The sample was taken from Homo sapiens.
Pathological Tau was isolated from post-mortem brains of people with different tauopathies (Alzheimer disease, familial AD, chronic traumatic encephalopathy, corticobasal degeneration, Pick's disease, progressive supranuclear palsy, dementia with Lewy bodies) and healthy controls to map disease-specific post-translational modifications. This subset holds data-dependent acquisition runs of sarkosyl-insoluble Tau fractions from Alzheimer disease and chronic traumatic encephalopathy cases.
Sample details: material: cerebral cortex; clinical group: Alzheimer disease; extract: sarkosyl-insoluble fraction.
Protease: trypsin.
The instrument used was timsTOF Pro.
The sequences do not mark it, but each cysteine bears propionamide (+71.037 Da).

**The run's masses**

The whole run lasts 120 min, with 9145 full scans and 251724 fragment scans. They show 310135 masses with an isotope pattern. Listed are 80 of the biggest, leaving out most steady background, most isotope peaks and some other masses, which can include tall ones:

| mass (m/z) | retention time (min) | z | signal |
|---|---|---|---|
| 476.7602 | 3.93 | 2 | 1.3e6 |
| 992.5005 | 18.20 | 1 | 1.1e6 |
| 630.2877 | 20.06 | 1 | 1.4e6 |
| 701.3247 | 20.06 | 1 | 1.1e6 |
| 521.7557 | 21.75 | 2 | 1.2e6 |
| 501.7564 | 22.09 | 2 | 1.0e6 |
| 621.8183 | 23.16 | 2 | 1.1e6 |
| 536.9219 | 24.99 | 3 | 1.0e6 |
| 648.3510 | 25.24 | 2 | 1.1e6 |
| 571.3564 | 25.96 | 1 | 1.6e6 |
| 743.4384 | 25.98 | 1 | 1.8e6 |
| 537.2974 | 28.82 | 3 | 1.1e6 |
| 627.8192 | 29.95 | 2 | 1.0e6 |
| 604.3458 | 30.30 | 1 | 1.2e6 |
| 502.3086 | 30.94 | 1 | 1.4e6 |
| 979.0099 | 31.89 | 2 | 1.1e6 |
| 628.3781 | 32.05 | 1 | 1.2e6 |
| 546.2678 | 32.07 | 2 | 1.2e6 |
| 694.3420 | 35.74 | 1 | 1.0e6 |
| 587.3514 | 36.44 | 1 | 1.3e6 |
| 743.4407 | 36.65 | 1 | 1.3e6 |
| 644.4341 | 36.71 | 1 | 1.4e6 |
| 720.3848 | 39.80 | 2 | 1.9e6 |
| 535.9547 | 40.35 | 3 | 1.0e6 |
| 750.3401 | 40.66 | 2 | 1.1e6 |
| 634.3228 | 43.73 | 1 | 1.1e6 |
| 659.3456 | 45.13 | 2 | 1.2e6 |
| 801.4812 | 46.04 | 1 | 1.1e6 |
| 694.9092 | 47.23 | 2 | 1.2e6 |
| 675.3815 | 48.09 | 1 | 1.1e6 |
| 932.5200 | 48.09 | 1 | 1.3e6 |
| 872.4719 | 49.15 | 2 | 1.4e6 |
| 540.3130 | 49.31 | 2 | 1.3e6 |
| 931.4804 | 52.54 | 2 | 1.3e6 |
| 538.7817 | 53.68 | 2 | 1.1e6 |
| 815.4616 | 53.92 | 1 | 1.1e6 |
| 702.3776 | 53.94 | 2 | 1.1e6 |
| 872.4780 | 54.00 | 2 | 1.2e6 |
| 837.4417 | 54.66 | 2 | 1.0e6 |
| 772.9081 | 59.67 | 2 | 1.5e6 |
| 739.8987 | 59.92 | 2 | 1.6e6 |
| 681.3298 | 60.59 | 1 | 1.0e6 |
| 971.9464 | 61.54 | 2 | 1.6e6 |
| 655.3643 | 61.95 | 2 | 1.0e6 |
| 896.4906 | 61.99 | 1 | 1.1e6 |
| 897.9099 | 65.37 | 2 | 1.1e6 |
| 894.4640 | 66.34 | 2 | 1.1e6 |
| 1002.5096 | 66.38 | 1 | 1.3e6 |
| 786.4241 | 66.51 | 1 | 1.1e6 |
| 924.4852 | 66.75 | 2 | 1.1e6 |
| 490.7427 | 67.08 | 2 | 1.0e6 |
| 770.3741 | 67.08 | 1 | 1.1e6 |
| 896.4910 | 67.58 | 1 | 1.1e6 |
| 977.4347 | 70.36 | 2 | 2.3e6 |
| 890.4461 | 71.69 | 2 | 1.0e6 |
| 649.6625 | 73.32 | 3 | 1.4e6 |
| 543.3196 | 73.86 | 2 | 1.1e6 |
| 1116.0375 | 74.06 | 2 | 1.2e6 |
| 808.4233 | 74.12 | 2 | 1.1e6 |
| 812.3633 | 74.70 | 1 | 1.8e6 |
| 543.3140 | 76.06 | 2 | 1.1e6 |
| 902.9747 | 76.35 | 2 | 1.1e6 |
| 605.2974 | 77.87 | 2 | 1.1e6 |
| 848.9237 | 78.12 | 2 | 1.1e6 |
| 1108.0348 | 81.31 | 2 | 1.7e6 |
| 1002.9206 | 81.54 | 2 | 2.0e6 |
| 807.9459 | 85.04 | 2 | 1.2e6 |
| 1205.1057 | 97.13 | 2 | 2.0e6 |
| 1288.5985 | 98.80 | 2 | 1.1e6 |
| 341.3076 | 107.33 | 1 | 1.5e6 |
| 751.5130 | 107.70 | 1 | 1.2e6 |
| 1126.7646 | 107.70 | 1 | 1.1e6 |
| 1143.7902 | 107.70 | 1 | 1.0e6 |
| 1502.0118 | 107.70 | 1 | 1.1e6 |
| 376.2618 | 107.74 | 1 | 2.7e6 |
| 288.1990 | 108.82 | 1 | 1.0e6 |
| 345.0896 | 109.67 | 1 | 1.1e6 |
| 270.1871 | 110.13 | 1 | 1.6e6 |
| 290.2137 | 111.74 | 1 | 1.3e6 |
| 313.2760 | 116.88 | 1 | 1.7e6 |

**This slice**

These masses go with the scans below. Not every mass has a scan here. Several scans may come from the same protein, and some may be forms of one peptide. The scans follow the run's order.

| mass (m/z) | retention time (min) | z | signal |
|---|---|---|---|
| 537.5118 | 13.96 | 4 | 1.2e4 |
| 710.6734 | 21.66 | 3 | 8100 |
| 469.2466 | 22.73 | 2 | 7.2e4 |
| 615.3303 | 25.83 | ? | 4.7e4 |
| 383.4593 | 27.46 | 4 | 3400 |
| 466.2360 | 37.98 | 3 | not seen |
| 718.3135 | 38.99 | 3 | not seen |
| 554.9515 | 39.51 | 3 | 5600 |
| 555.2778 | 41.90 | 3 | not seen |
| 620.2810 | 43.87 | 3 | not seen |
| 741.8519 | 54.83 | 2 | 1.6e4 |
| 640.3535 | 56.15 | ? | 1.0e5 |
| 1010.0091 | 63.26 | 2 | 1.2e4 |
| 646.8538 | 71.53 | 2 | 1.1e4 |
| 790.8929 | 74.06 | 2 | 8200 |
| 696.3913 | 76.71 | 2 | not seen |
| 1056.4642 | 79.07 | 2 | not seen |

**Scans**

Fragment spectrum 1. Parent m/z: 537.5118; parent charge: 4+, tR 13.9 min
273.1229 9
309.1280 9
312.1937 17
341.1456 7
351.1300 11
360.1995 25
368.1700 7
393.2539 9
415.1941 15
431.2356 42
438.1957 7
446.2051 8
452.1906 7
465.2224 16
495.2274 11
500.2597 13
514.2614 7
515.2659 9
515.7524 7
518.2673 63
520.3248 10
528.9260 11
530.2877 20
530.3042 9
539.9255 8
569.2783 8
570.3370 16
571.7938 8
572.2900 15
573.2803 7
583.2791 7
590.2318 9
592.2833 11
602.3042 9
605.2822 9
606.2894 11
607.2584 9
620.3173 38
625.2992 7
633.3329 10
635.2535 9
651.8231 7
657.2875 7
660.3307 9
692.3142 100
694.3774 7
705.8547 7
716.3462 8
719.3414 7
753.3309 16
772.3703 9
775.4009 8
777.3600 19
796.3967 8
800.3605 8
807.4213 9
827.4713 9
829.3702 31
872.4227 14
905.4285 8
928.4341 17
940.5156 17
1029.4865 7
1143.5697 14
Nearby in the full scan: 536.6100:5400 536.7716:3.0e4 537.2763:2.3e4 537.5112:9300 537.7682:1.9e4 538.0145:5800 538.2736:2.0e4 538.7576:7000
Labelled peaks:
y7: 692.3142
y6: 518.2673
y5: 431.2356
y12^2: 620.3173
y8: 829.3702
y4: 360.1995
internal PIT: 312.1937
y9: 928.4341
b7-18: 753.3309
y8^2: 415.1941
y6-18: 500.2597
b4-18: 495.2274
internal GNH: 309.1280
p^3: 716.3462
y11^2: 571.7938
b13-18^2: 719.3414
b6: 657.2875
y10: 1029.4865
Top hit: QQQQSGNHPITVHCSAGAGR (0.99)

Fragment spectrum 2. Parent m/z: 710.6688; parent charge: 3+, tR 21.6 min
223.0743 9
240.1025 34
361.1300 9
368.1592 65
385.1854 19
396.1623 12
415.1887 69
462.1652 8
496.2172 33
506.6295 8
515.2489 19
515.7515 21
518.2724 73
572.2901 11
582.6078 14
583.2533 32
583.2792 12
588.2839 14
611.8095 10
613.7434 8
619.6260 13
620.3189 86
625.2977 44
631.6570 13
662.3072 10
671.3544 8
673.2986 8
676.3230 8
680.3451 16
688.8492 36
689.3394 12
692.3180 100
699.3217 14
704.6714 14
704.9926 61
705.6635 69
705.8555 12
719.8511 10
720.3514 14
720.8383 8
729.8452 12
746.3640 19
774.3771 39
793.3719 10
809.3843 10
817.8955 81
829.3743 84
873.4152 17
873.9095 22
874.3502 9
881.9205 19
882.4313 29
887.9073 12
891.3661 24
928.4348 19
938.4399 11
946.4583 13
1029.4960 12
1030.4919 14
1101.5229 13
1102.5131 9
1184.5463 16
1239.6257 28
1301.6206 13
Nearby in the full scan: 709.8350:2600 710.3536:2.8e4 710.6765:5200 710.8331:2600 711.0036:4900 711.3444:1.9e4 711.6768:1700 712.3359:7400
Compared with scan 1, the neutral mass is about 17.03 Da lighter. Shared peaks include that scan's y6, y7, y8, y8^2, y9, y10 and y12^2.
Labelled peaks:
y7: 692.3180
y12^2: 620.3189
y8: 829.3743
y16^2: 817.8955
y6: 518.2724
y8^2: 415.1887
b3: 368.1592
p-17^3: 704.9926
y15^2: 774.3771
y13^2: 688.8492
b2: 240.1025
b4: 496.2172
b5: 583.2533
y12: 1239.6257
b8: 891.3661
y17-17^2+i: 873.9095
y10^2+i: 515.7515
internal QQQ: 385.1854
y17^2: 881.9205
y10^2: 515.2489
y9: 928.4348
y17-17^2: 873.4152
b11-18: 1184.5463
y13-17^2: 680.3451
b13^2+i: 720.3514
p-18^3: 704.6714
y17^3: 588.2839
y10+i: 1030.4919
b12: 1301.6206
b10: 1101.5229
y10: 1029.4960
internal SGNH: 396.1623
y16-17^2: 809.3843
b13^2: 719.8511
y12-17^2: 611.8095
b2-17: 223.0743
b8-17: 874.3502
Top hit: [Gln->pyro-Glu]-QQQQSGNHPITVHCSAGAGR (0.99)

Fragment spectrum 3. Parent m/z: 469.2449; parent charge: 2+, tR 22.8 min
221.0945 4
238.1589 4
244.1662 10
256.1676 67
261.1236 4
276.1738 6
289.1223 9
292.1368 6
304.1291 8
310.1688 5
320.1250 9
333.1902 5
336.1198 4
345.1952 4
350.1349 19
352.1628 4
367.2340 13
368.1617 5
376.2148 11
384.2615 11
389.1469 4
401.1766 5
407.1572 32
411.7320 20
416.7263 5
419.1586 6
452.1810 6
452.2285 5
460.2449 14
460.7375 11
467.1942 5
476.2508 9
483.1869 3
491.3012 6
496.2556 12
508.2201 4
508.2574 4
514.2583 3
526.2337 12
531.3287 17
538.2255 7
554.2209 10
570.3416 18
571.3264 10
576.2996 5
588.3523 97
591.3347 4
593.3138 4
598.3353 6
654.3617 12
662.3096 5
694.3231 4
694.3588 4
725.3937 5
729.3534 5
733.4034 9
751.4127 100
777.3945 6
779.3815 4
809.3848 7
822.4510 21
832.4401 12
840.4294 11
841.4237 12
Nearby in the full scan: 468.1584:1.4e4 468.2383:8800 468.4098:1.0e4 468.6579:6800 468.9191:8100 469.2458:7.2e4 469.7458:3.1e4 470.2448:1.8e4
Labelled peaks: -
Top hit: none found

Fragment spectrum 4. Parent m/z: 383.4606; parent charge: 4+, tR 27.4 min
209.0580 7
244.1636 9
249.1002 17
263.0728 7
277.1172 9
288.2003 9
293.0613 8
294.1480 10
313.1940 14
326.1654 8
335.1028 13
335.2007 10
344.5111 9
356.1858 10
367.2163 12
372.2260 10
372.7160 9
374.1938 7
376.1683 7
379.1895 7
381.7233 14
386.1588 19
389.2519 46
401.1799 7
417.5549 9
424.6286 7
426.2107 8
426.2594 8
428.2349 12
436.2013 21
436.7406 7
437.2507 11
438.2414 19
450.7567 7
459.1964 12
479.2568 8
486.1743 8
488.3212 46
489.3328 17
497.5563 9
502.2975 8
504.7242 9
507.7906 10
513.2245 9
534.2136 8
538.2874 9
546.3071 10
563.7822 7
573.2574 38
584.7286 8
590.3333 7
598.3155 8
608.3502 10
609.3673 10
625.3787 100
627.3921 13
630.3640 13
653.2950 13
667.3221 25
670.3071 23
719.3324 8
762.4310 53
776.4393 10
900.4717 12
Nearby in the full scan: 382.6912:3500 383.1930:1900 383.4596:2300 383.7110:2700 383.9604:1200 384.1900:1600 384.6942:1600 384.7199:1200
Labelled peaks:
y5: 625.3787
y6: 762.4310
y4: 488.3212
y3: 389.2519
y6^2: 381.7233
y5^2: 313.1940
y8^3: 335.2007
y5-17: 608.3502
y3-17: 372.2260
y6-18^2: 372.7160
y8^2: 502.2975
internal HHV: 374.1938
Top hit: GDNQILQHHVLTR (0.90)

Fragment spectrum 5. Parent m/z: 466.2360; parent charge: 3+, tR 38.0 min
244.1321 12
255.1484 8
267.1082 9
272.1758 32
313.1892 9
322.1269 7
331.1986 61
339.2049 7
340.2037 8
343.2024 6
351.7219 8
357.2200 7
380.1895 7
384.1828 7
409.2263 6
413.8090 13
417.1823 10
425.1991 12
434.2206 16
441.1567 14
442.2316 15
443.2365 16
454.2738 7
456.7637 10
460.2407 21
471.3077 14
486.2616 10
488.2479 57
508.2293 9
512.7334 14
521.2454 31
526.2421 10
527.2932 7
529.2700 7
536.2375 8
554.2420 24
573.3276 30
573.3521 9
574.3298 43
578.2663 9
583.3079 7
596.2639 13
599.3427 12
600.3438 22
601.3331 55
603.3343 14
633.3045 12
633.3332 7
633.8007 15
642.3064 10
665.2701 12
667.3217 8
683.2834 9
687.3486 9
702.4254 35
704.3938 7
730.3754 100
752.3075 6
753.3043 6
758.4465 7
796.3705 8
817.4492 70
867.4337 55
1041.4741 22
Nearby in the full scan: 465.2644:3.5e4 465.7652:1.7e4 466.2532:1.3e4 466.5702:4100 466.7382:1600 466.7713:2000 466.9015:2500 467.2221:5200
Labelled peaks:
y6: 730.3754
y4: 488.2479
y5: 601.3331
y7: 867.4337
y2: 272.1758
y8^2: 521.2454
internal EICH: 554.2420
y8: 1041.4741
y7^2: 434.2206
y10-17^2: 633.8007
y8-17^2: 512.7334
internal CHE: 441.1567
y10-18^2: 633.3045
internal ICH: 425.1991
internal EIC: 417.1823
y10^2: 642.3064
y2-17: 255.1484
b5: 667.3217
b6: 796.3705
Top hit: LEICHEISEPR (0.99)

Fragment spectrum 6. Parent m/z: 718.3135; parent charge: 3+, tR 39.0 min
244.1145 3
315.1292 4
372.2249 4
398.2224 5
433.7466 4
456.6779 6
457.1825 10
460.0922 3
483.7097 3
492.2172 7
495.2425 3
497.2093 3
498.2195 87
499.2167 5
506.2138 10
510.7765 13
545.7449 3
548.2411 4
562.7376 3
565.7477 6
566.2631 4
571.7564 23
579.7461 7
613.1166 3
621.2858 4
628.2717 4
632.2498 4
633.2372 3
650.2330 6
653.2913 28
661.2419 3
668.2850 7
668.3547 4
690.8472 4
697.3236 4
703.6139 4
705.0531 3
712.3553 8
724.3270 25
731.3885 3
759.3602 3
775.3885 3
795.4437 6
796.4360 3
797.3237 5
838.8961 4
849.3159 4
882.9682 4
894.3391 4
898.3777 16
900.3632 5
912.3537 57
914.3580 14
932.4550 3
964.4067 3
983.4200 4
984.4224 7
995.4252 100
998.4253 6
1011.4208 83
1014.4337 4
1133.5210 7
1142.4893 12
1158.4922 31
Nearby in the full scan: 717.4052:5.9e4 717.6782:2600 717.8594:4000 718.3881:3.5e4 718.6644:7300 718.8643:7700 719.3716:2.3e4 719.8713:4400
Labelled peaks:
y9: 995.4252
y9^2: 498.2195
b9: 1011.4208
b8: 912.3537
b10: 1158.4922
y6: 653.2913
y7: 724.3270
y10^2: 571.7564
y8: 898.3777
y16-18^2: 914.3580
y10: 1142.4893
b9^2: 506.2138
y4-17: 492.2172
b10^2: 579.7461
b6: 668.2850
b8^2: 456.6779
b7: 797.3237
y11^2: 621.2858
a9: 983.4200
b8-18: 894.3391
b11^2: 628.2717
y10-18^2: 562.7376
b9-18^2: 497.2093
internal PCAGSC: 661.2419
Top hit: LHGEGCEDVFPCAGSCTSK (0.90)

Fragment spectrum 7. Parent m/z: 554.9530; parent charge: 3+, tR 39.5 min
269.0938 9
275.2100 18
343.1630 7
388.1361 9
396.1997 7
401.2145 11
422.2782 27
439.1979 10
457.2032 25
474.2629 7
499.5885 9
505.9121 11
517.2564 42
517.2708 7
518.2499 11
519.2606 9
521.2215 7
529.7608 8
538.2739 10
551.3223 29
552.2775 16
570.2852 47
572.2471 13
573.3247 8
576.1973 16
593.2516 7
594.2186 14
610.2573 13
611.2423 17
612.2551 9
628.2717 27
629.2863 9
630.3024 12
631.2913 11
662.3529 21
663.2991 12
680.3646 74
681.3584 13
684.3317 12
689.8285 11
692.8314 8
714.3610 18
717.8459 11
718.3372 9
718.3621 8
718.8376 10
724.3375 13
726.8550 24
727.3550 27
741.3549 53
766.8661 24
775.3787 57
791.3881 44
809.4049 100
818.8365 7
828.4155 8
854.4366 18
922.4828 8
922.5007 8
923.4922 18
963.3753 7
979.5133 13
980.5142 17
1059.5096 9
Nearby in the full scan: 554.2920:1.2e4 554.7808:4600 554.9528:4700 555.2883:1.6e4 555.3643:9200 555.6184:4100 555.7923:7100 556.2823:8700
Labelled peaks:
y6: 809.4049
y5: 680.3646
y14^2: 775.3787
b8: 741.3549
b6: 570.2852
y6-18: 791.3881
y14^3: 517.2564
y4: 551.3223
y3: 422.2782
y13^2+i: 727.3550
internal PGTSN: 457.2032
y13^2: 726.8550
y14-17^2: 766.8661
y5-18: 662.3529
y2: 275.2100
b9: 854.4366
b6-18: 552.2775
b8-17: 724.3375
y8: 979.5133
b7: 684.3317
y13-18^2: 717.8459
y12-17^2: 689.8285
y9-18^2: 538.2739
y13-17^2+i: 718.8376
y13-17^2: 718.3372
internal EEE: 388.1361
y7: 922.4828
y6-18^2: 396.1997
internal PGTS: 343.1630
Top hit: IPGTSNNGLEEEFKK (0.99)

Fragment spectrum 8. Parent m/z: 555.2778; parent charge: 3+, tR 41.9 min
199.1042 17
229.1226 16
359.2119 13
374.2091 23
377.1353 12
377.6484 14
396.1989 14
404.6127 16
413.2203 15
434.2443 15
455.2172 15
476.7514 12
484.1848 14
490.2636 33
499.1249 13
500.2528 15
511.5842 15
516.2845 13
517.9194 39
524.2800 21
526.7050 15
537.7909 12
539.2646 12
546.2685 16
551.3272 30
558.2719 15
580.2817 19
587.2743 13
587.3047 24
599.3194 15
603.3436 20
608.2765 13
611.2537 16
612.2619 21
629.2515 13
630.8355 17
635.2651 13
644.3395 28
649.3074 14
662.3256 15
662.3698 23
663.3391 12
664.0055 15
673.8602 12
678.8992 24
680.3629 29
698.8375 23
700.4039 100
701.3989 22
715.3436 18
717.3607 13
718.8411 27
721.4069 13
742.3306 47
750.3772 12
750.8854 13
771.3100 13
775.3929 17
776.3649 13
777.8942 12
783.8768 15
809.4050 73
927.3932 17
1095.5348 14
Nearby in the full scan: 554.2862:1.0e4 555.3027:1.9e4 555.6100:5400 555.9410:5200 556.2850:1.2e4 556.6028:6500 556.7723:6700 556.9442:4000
Relative to scan 7, the neutral mass is about 0.97 Da heavier. Recurring here: that scan's y4, y5 and y6. Moved by the same mass: that scan's b8 to 742.3306.
Labelled peaks:
y6: 809.4050
b8: 742.3306
y8^2: 490.2636
y4: 551.3272
y5: 680.3629
y13-17^2: 718.8411
y12^2: 698.8375
y6-18^2: 396.1989
y5-17: 663.3391
y9-17^2: 539.2646
Top hit: IPGTSNN[Deamidated]GLEEEFKK (0.55); or IPGTSN[Deamidated]NGLEEEFKK (0.05); or other (0.40)
Too few site-determining ions to place the modification firmly.

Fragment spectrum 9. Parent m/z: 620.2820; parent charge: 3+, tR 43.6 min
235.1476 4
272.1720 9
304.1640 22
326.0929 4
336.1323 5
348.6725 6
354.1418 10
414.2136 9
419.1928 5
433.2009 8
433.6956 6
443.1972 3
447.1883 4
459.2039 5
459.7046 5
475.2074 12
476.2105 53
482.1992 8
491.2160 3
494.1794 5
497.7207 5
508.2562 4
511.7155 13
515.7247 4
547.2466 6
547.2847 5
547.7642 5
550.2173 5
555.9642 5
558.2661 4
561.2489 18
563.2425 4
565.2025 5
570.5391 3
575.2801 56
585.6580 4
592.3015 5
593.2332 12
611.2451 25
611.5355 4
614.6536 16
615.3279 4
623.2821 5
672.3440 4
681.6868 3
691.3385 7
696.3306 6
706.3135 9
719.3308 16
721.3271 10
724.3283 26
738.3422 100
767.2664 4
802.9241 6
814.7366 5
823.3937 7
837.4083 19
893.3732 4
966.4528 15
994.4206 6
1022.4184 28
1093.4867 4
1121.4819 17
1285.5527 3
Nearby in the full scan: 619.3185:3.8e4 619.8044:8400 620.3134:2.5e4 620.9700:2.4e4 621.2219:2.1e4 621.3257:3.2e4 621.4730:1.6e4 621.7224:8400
Labelled peaks:
y6: 738.3422
y5: 575.2801
y4: 476.2105
b8: 1022.4184
y2: 304.1640
y7: 837.4083
b9^2: 561.2489
b9: 1121.4819
b6: 719.3308
y8: 966.4528
b8^2: 511.7155
b4: 475.2074
y6-17: 721.3271
a6: 691.3385
a8: 994.4206
y3: 419.1928
a9: 1093.4867
b7: 893.3732
b7^2: 447.1883
Top hit: SGCRPFCEVYVGDER (0.99)

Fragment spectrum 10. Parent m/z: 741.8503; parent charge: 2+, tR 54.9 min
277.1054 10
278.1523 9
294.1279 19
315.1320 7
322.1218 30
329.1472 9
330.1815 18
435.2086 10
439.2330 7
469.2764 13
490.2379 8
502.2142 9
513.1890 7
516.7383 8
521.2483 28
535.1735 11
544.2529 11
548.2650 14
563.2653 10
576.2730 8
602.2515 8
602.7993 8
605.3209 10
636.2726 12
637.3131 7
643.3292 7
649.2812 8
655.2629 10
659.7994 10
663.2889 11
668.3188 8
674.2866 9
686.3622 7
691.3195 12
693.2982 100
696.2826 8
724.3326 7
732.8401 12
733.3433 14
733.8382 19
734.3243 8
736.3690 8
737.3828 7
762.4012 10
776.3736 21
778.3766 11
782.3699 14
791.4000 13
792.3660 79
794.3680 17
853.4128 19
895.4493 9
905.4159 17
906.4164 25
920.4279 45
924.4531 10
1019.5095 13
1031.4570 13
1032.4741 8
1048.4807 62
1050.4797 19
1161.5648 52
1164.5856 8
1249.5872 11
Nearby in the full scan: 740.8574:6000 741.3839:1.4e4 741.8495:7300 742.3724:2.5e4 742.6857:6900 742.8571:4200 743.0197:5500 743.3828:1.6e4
Labelled peaks:
y6: 693.2982
y7: 792.3660
y9: 1048.4807
y10: 1161.5648
y8: 920.4279
b2: 322.1218
y4: 521.2483
a2: 294.1279
p-18^2+2i: 733.8382
p-18^2+i: 733.3433
y9-17: 1031.4570
internal IQQV: 469.2764
p-18^2: 732.8401
y5: 636.2726
b5: 691.3195
internal CIQQ: 544.2529
b3: 435.2086
b4: 563.2653
y11-17^2: 659.7994
b5-17: 674.2866
y11^2: 668.3188
Top hit: FCIQQVGDMTNR (0.99)
Another precursor seems to contribute: TMTELEIDMNQR/2 at m/z 740.85, with b5 576.2730, y5 663.2889, y6 776.3736, y7 905.4159

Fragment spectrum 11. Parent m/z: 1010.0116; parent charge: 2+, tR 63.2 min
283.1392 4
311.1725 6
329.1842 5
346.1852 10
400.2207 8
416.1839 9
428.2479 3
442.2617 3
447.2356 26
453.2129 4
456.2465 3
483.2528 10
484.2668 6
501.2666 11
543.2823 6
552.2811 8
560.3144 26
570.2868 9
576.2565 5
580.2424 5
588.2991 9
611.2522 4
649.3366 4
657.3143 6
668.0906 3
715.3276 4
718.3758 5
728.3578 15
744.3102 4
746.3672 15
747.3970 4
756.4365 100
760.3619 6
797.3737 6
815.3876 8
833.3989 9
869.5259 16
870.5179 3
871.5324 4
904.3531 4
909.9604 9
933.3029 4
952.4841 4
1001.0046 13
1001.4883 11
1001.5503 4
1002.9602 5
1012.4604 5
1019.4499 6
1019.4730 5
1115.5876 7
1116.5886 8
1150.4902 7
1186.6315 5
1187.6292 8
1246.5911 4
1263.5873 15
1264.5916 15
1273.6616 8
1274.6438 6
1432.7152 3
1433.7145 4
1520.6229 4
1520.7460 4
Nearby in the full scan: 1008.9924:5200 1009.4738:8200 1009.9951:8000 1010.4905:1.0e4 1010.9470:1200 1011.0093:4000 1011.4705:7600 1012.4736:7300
Labelled peaks:
y7: 756.4365
y4: 447.2356
y5: 560.3144
y8: 869.5259
b8: 746.3672
b8-18: 728.3578
b13+i: 1264.5916
b13: 1263.5873
p-18^2: 1001.0046
b5: 501.2666
p-17^2: 1001.4883
y3: 346.1852
b5-18: 483.2528
b6: 588.2991
b6-18: 570.2868
b9: 833.3989
y18^2: 909.9604
b9-18: 815.3876
y10+i: 1116.5886
y12: 1273.6616
b4: 400.2207
y10: 1115.5876
b12: 1150.4902
y5-17: 543.2823
b3-18: 311.1725
b7-18: 657.3143
b11: 1019.4730
b3: 329.1842
a8: 718.3758
y11: 1186.6315
Top hit: VTQATSSASADMLPVITGNR (0.99)

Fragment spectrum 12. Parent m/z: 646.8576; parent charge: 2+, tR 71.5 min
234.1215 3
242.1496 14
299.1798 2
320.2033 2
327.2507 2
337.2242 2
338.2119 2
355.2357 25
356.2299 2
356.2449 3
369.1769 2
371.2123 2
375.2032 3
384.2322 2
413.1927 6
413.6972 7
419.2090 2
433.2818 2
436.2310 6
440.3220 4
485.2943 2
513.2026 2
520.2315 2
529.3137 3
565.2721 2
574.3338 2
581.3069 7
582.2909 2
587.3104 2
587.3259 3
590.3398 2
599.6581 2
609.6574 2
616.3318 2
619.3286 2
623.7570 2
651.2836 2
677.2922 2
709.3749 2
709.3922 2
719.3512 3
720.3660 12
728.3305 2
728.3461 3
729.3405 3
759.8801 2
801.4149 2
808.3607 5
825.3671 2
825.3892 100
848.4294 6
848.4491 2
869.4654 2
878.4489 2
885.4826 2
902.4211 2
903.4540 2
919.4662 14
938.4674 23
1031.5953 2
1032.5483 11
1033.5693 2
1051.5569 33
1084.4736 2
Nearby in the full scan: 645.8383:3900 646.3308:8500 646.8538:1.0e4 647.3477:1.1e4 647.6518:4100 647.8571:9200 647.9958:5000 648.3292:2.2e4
Labelled peaks:
y6: 825.3892
y8: 1051.5569
b3: 355.2357
y7: 938.4674
b2: 242.1496
y9-18^2: 581.3069
y6^2: 413.1927
y3: 436.2310
y6-17: 808.3607
y5: 728.3305
y4: 565.2721
b3-18: 337.2242
y3-17: 419.2090
b3-17: 338.2119
Top hit: LQIIPYEFNR (0.99)

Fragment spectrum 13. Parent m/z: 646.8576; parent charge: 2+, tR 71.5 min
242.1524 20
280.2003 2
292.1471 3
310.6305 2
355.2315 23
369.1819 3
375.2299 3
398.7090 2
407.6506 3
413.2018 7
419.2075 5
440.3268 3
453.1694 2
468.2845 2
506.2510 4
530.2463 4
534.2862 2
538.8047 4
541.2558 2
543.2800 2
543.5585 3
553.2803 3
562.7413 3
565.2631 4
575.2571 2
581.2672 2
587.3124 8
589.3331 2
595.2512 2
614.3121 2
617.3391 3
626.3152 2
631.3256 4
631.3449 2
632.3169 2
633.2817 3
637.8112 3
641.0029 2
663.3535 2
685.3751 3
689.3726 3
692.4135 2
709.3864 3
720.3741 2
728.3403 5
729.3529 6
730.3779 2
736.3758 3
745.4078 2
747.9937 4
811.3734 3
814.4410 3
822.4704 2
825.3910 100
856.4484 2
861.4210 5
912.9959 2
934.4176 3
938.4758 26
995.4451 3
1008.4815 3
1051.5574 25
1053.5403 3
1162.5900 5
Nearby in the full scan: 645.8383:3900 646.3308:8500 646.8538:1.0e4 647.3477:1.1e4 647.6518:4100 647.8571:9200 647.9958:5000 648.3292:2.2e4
The same precursor as scan 12 and at about the same time. The peaks in common include that scan's b2, b3, y4, y5, y6, y6^2, y7 and y8.
Labelled peaks:
y6: 825.3910
y7: 938.4758
y8: 1051.5574
b3: 355.2315
b2: 242.1524
y6^2: 413.2018
y9-17: 1162.5900
y5: 728.3403
y3-17: 419.2075
y4: 565.2631
Top hit: LQIIPYEFNR (0.99)

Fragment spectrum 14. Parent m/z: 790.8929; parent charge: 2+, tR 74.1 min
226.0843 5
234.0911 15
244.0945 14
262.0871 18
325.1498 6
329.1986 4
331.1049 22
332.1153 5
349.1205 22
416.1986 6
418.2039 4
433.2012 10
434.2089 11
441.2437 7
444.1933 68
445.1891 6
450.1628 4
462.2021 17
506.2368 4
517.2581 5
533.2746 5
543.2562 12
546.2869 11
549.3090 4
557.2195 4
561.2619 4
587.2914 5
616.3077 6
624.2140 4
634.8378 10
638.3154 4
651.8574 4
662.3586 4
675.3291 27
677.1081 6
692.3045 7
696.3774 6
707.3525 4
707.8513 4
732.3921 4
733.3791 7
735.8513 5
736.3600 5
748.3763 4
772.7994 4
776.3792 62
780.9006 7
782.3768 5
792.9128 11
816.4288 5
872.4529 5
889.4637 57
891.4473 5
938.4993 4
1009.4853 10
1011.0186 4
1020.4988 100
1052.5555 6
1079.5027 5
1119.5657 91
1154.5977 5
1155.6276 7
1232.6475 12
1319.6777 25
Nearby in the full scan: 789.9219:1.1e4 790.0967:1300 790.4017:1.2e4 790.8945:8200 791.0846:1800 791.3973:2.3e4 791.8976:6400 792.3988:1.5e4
Labelled peaks:
y8: 1020.4988
y9: 1119.5657
b4-18: 444.1933
y6: 776.3792
y7: 889.4637
y5: 675.3291
y11: 1319.6777
b3: 349.1205
b3-18: 331.1049
b2: 262.0871
b4: 462.2021
a2: 234.0911
y10: 1232.6475
b5-18: 543.2562
y4: 546.2869
a4: 434.2089
y3: 433.2012
b6: 692.3045
a5: 533.2746
y7-17: 872.4529
p-17^2: 782.3768
b5: 561.2619
Top hit: SCSIVMLTELEER (0.99)

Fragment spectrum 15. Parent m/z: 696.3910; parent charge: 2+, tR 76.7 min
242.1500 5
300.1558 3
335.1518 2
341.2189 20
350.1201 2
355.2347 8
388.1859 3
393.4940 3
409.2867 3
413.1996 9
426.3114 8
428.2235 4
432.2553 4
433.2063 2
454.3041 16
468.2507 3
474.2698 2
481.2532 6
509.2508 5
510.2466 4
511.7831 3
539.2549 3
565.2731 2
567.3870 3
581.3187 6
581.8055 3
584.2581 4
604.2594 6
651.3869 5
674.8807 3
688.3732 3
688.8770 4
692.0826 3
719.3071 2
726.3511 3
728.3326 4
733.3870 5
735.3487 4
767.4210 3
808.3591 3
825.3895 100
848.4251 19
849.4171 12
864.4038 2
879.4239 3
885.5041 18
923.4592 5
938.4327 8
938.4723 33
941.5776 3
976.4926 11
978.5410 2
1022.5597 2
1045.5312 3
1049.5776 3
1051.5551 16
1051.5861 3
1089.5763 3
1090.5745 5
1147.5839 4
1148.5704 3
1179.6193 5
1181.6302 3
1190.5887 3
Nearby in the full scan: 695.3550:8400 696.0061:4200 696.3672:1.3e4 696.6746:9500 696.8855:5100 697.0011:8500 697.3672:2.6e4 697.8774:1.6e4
Compared with scan 12, this peptide measures about 99.07 Da heavier. The peaks in common include scan 12's y4, y5, y6, y6^2, y7 and y8. Shifted by that mass: that scan's b2 to 341.2189 (b3 here), b3 to 454.3041 (b4 here).
Labelled peaks:
y6: 825.3895
y7: 938.4723
b3: 341.2189
y8: 1051.5551
b4: 454.3041
y6^2: 413.1996
internal LQI: 355.2347
internal LQ: 242.1500
y9: 1179.6193
y5: 728.3326
b5: 567.3870
y6-17: 808.3591
y9-17^2: 581.8055
y4: 565.2731
Top hit: VLQIIPYEFNR (0.99)

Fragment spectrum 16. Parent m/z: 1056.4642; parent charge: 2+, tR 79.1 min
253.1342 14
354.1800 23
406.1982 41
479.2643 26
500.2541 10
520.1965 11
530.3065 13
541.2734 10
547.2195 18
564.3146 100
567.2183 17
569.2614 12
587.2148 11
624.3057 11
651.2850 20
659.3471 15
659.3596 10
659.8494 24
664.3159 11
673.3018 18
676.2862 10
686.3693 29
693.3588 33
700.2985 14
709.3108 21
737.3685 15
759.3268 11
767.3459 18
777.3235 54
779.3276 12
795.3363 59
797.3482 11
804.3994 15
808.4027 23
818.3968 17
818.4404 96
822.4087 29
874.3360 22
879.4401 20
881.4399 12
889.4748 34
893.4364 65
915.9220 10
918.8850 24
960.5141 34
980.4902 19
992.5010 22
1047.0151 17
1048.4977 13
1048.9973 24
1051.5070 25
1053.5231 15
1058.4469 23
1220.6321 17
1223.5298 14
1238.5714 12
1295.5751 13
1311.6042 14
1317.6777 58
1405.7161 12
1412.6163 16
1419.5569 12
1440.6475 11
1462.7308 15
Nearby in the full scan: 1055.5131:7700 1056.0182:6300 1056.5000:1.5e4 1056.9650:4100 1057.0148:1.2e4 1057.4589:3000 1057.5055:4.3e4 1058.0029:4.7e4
Labelled peaks:
y5: 564.3146
y8: 893.4364
b3: 406.1982
y6: 693.3588
y7: 822.4087
y3: 354.1800
b6: 874.3360
y9: 992.5010
y12: 1412.6163
y7-18: 804.3994
y2: 253.1342
b5: 700.2985
b4: 569.2614
b11: 1419.5569
y11: 1238.5714
Top hit: YIEYMCDMVAEEPITPH (0.99)

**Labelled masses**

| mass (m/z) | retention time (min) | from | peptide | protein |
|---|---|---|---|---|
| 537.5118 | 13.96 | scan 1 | QQQQSGNHPITVHCSAGAGR | PTPRA |
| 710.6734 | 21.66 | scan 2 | [Gln->pyro-Glu]-QQQQSGNHPITVHCSAGAGR | PTPRA |
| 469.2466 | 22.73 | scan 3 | no label | - |
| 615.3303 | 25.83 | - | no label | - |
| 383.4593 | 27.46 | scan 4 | GDNQILQHHVLTR | STON2 |
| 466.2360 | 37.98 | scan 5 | LEICHEISEPR | STON2 |
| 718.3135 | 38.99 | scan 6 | LHGEGCEDVFPCAGSCTSK | INPP4A |
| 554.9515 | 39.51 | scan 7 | IPGTSNNGLEEEFKK | PTPRA |
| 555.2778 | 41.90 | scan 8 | IPGTSNN[Deamidated]GLEEEFKK (uncertain) | PTPRA, if the peptide is right |
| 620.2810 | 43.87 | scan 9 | SGCRPFCEVYVGDER | GAK |
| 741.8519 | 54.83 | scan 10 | FCIQQVGDMTNR | PTPRA |
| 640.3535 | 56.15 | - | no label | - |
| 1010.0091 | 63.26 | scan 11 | VTQATSSASADMLPVITGNR | INPP4A |
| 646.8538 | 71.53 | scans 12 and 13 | LQIIPYEFNR | PTPRA |
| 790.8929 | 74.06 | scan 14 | SCSIVMLTELEER | PTPRA |
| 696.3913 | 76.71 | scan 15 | VLQIIPYEFNR | PTPRA |
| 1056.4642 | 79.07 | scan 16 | YIEYMCDMVAEEPITPH | GAK |

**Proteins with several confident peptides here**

- Scans 1, 2, 7, 10, 12, 13, 14 and 15: 6 peptides of Receptor-type tyrosine-protein phosphatase alpha (PTPRA, P18433). These scans cover residues 383-394, 525-539, 564-574, 626-638 and 719-738 of its 802 residues. Scan 8 may belong here too.
- Scans 4 and 5: 2 peptides of Stonin-2 (STON2, Q8WXE9). These scans cover residues 476-486 and 586-598 of its 905 residues.
- Scans 6 and 11: 2 peptides of Inositol polyphosphate-4-phosphatase type I A (INPP4A, Q96PE3). These scans cover residues 554-572 and 746-765 of its 977 residues.
- Scans 9 and 16: 2 peptides of Cyclin-G-associated kinase (GAK, O14976). These scans cover residues 555-571 and 593-607 of its 1311 residues.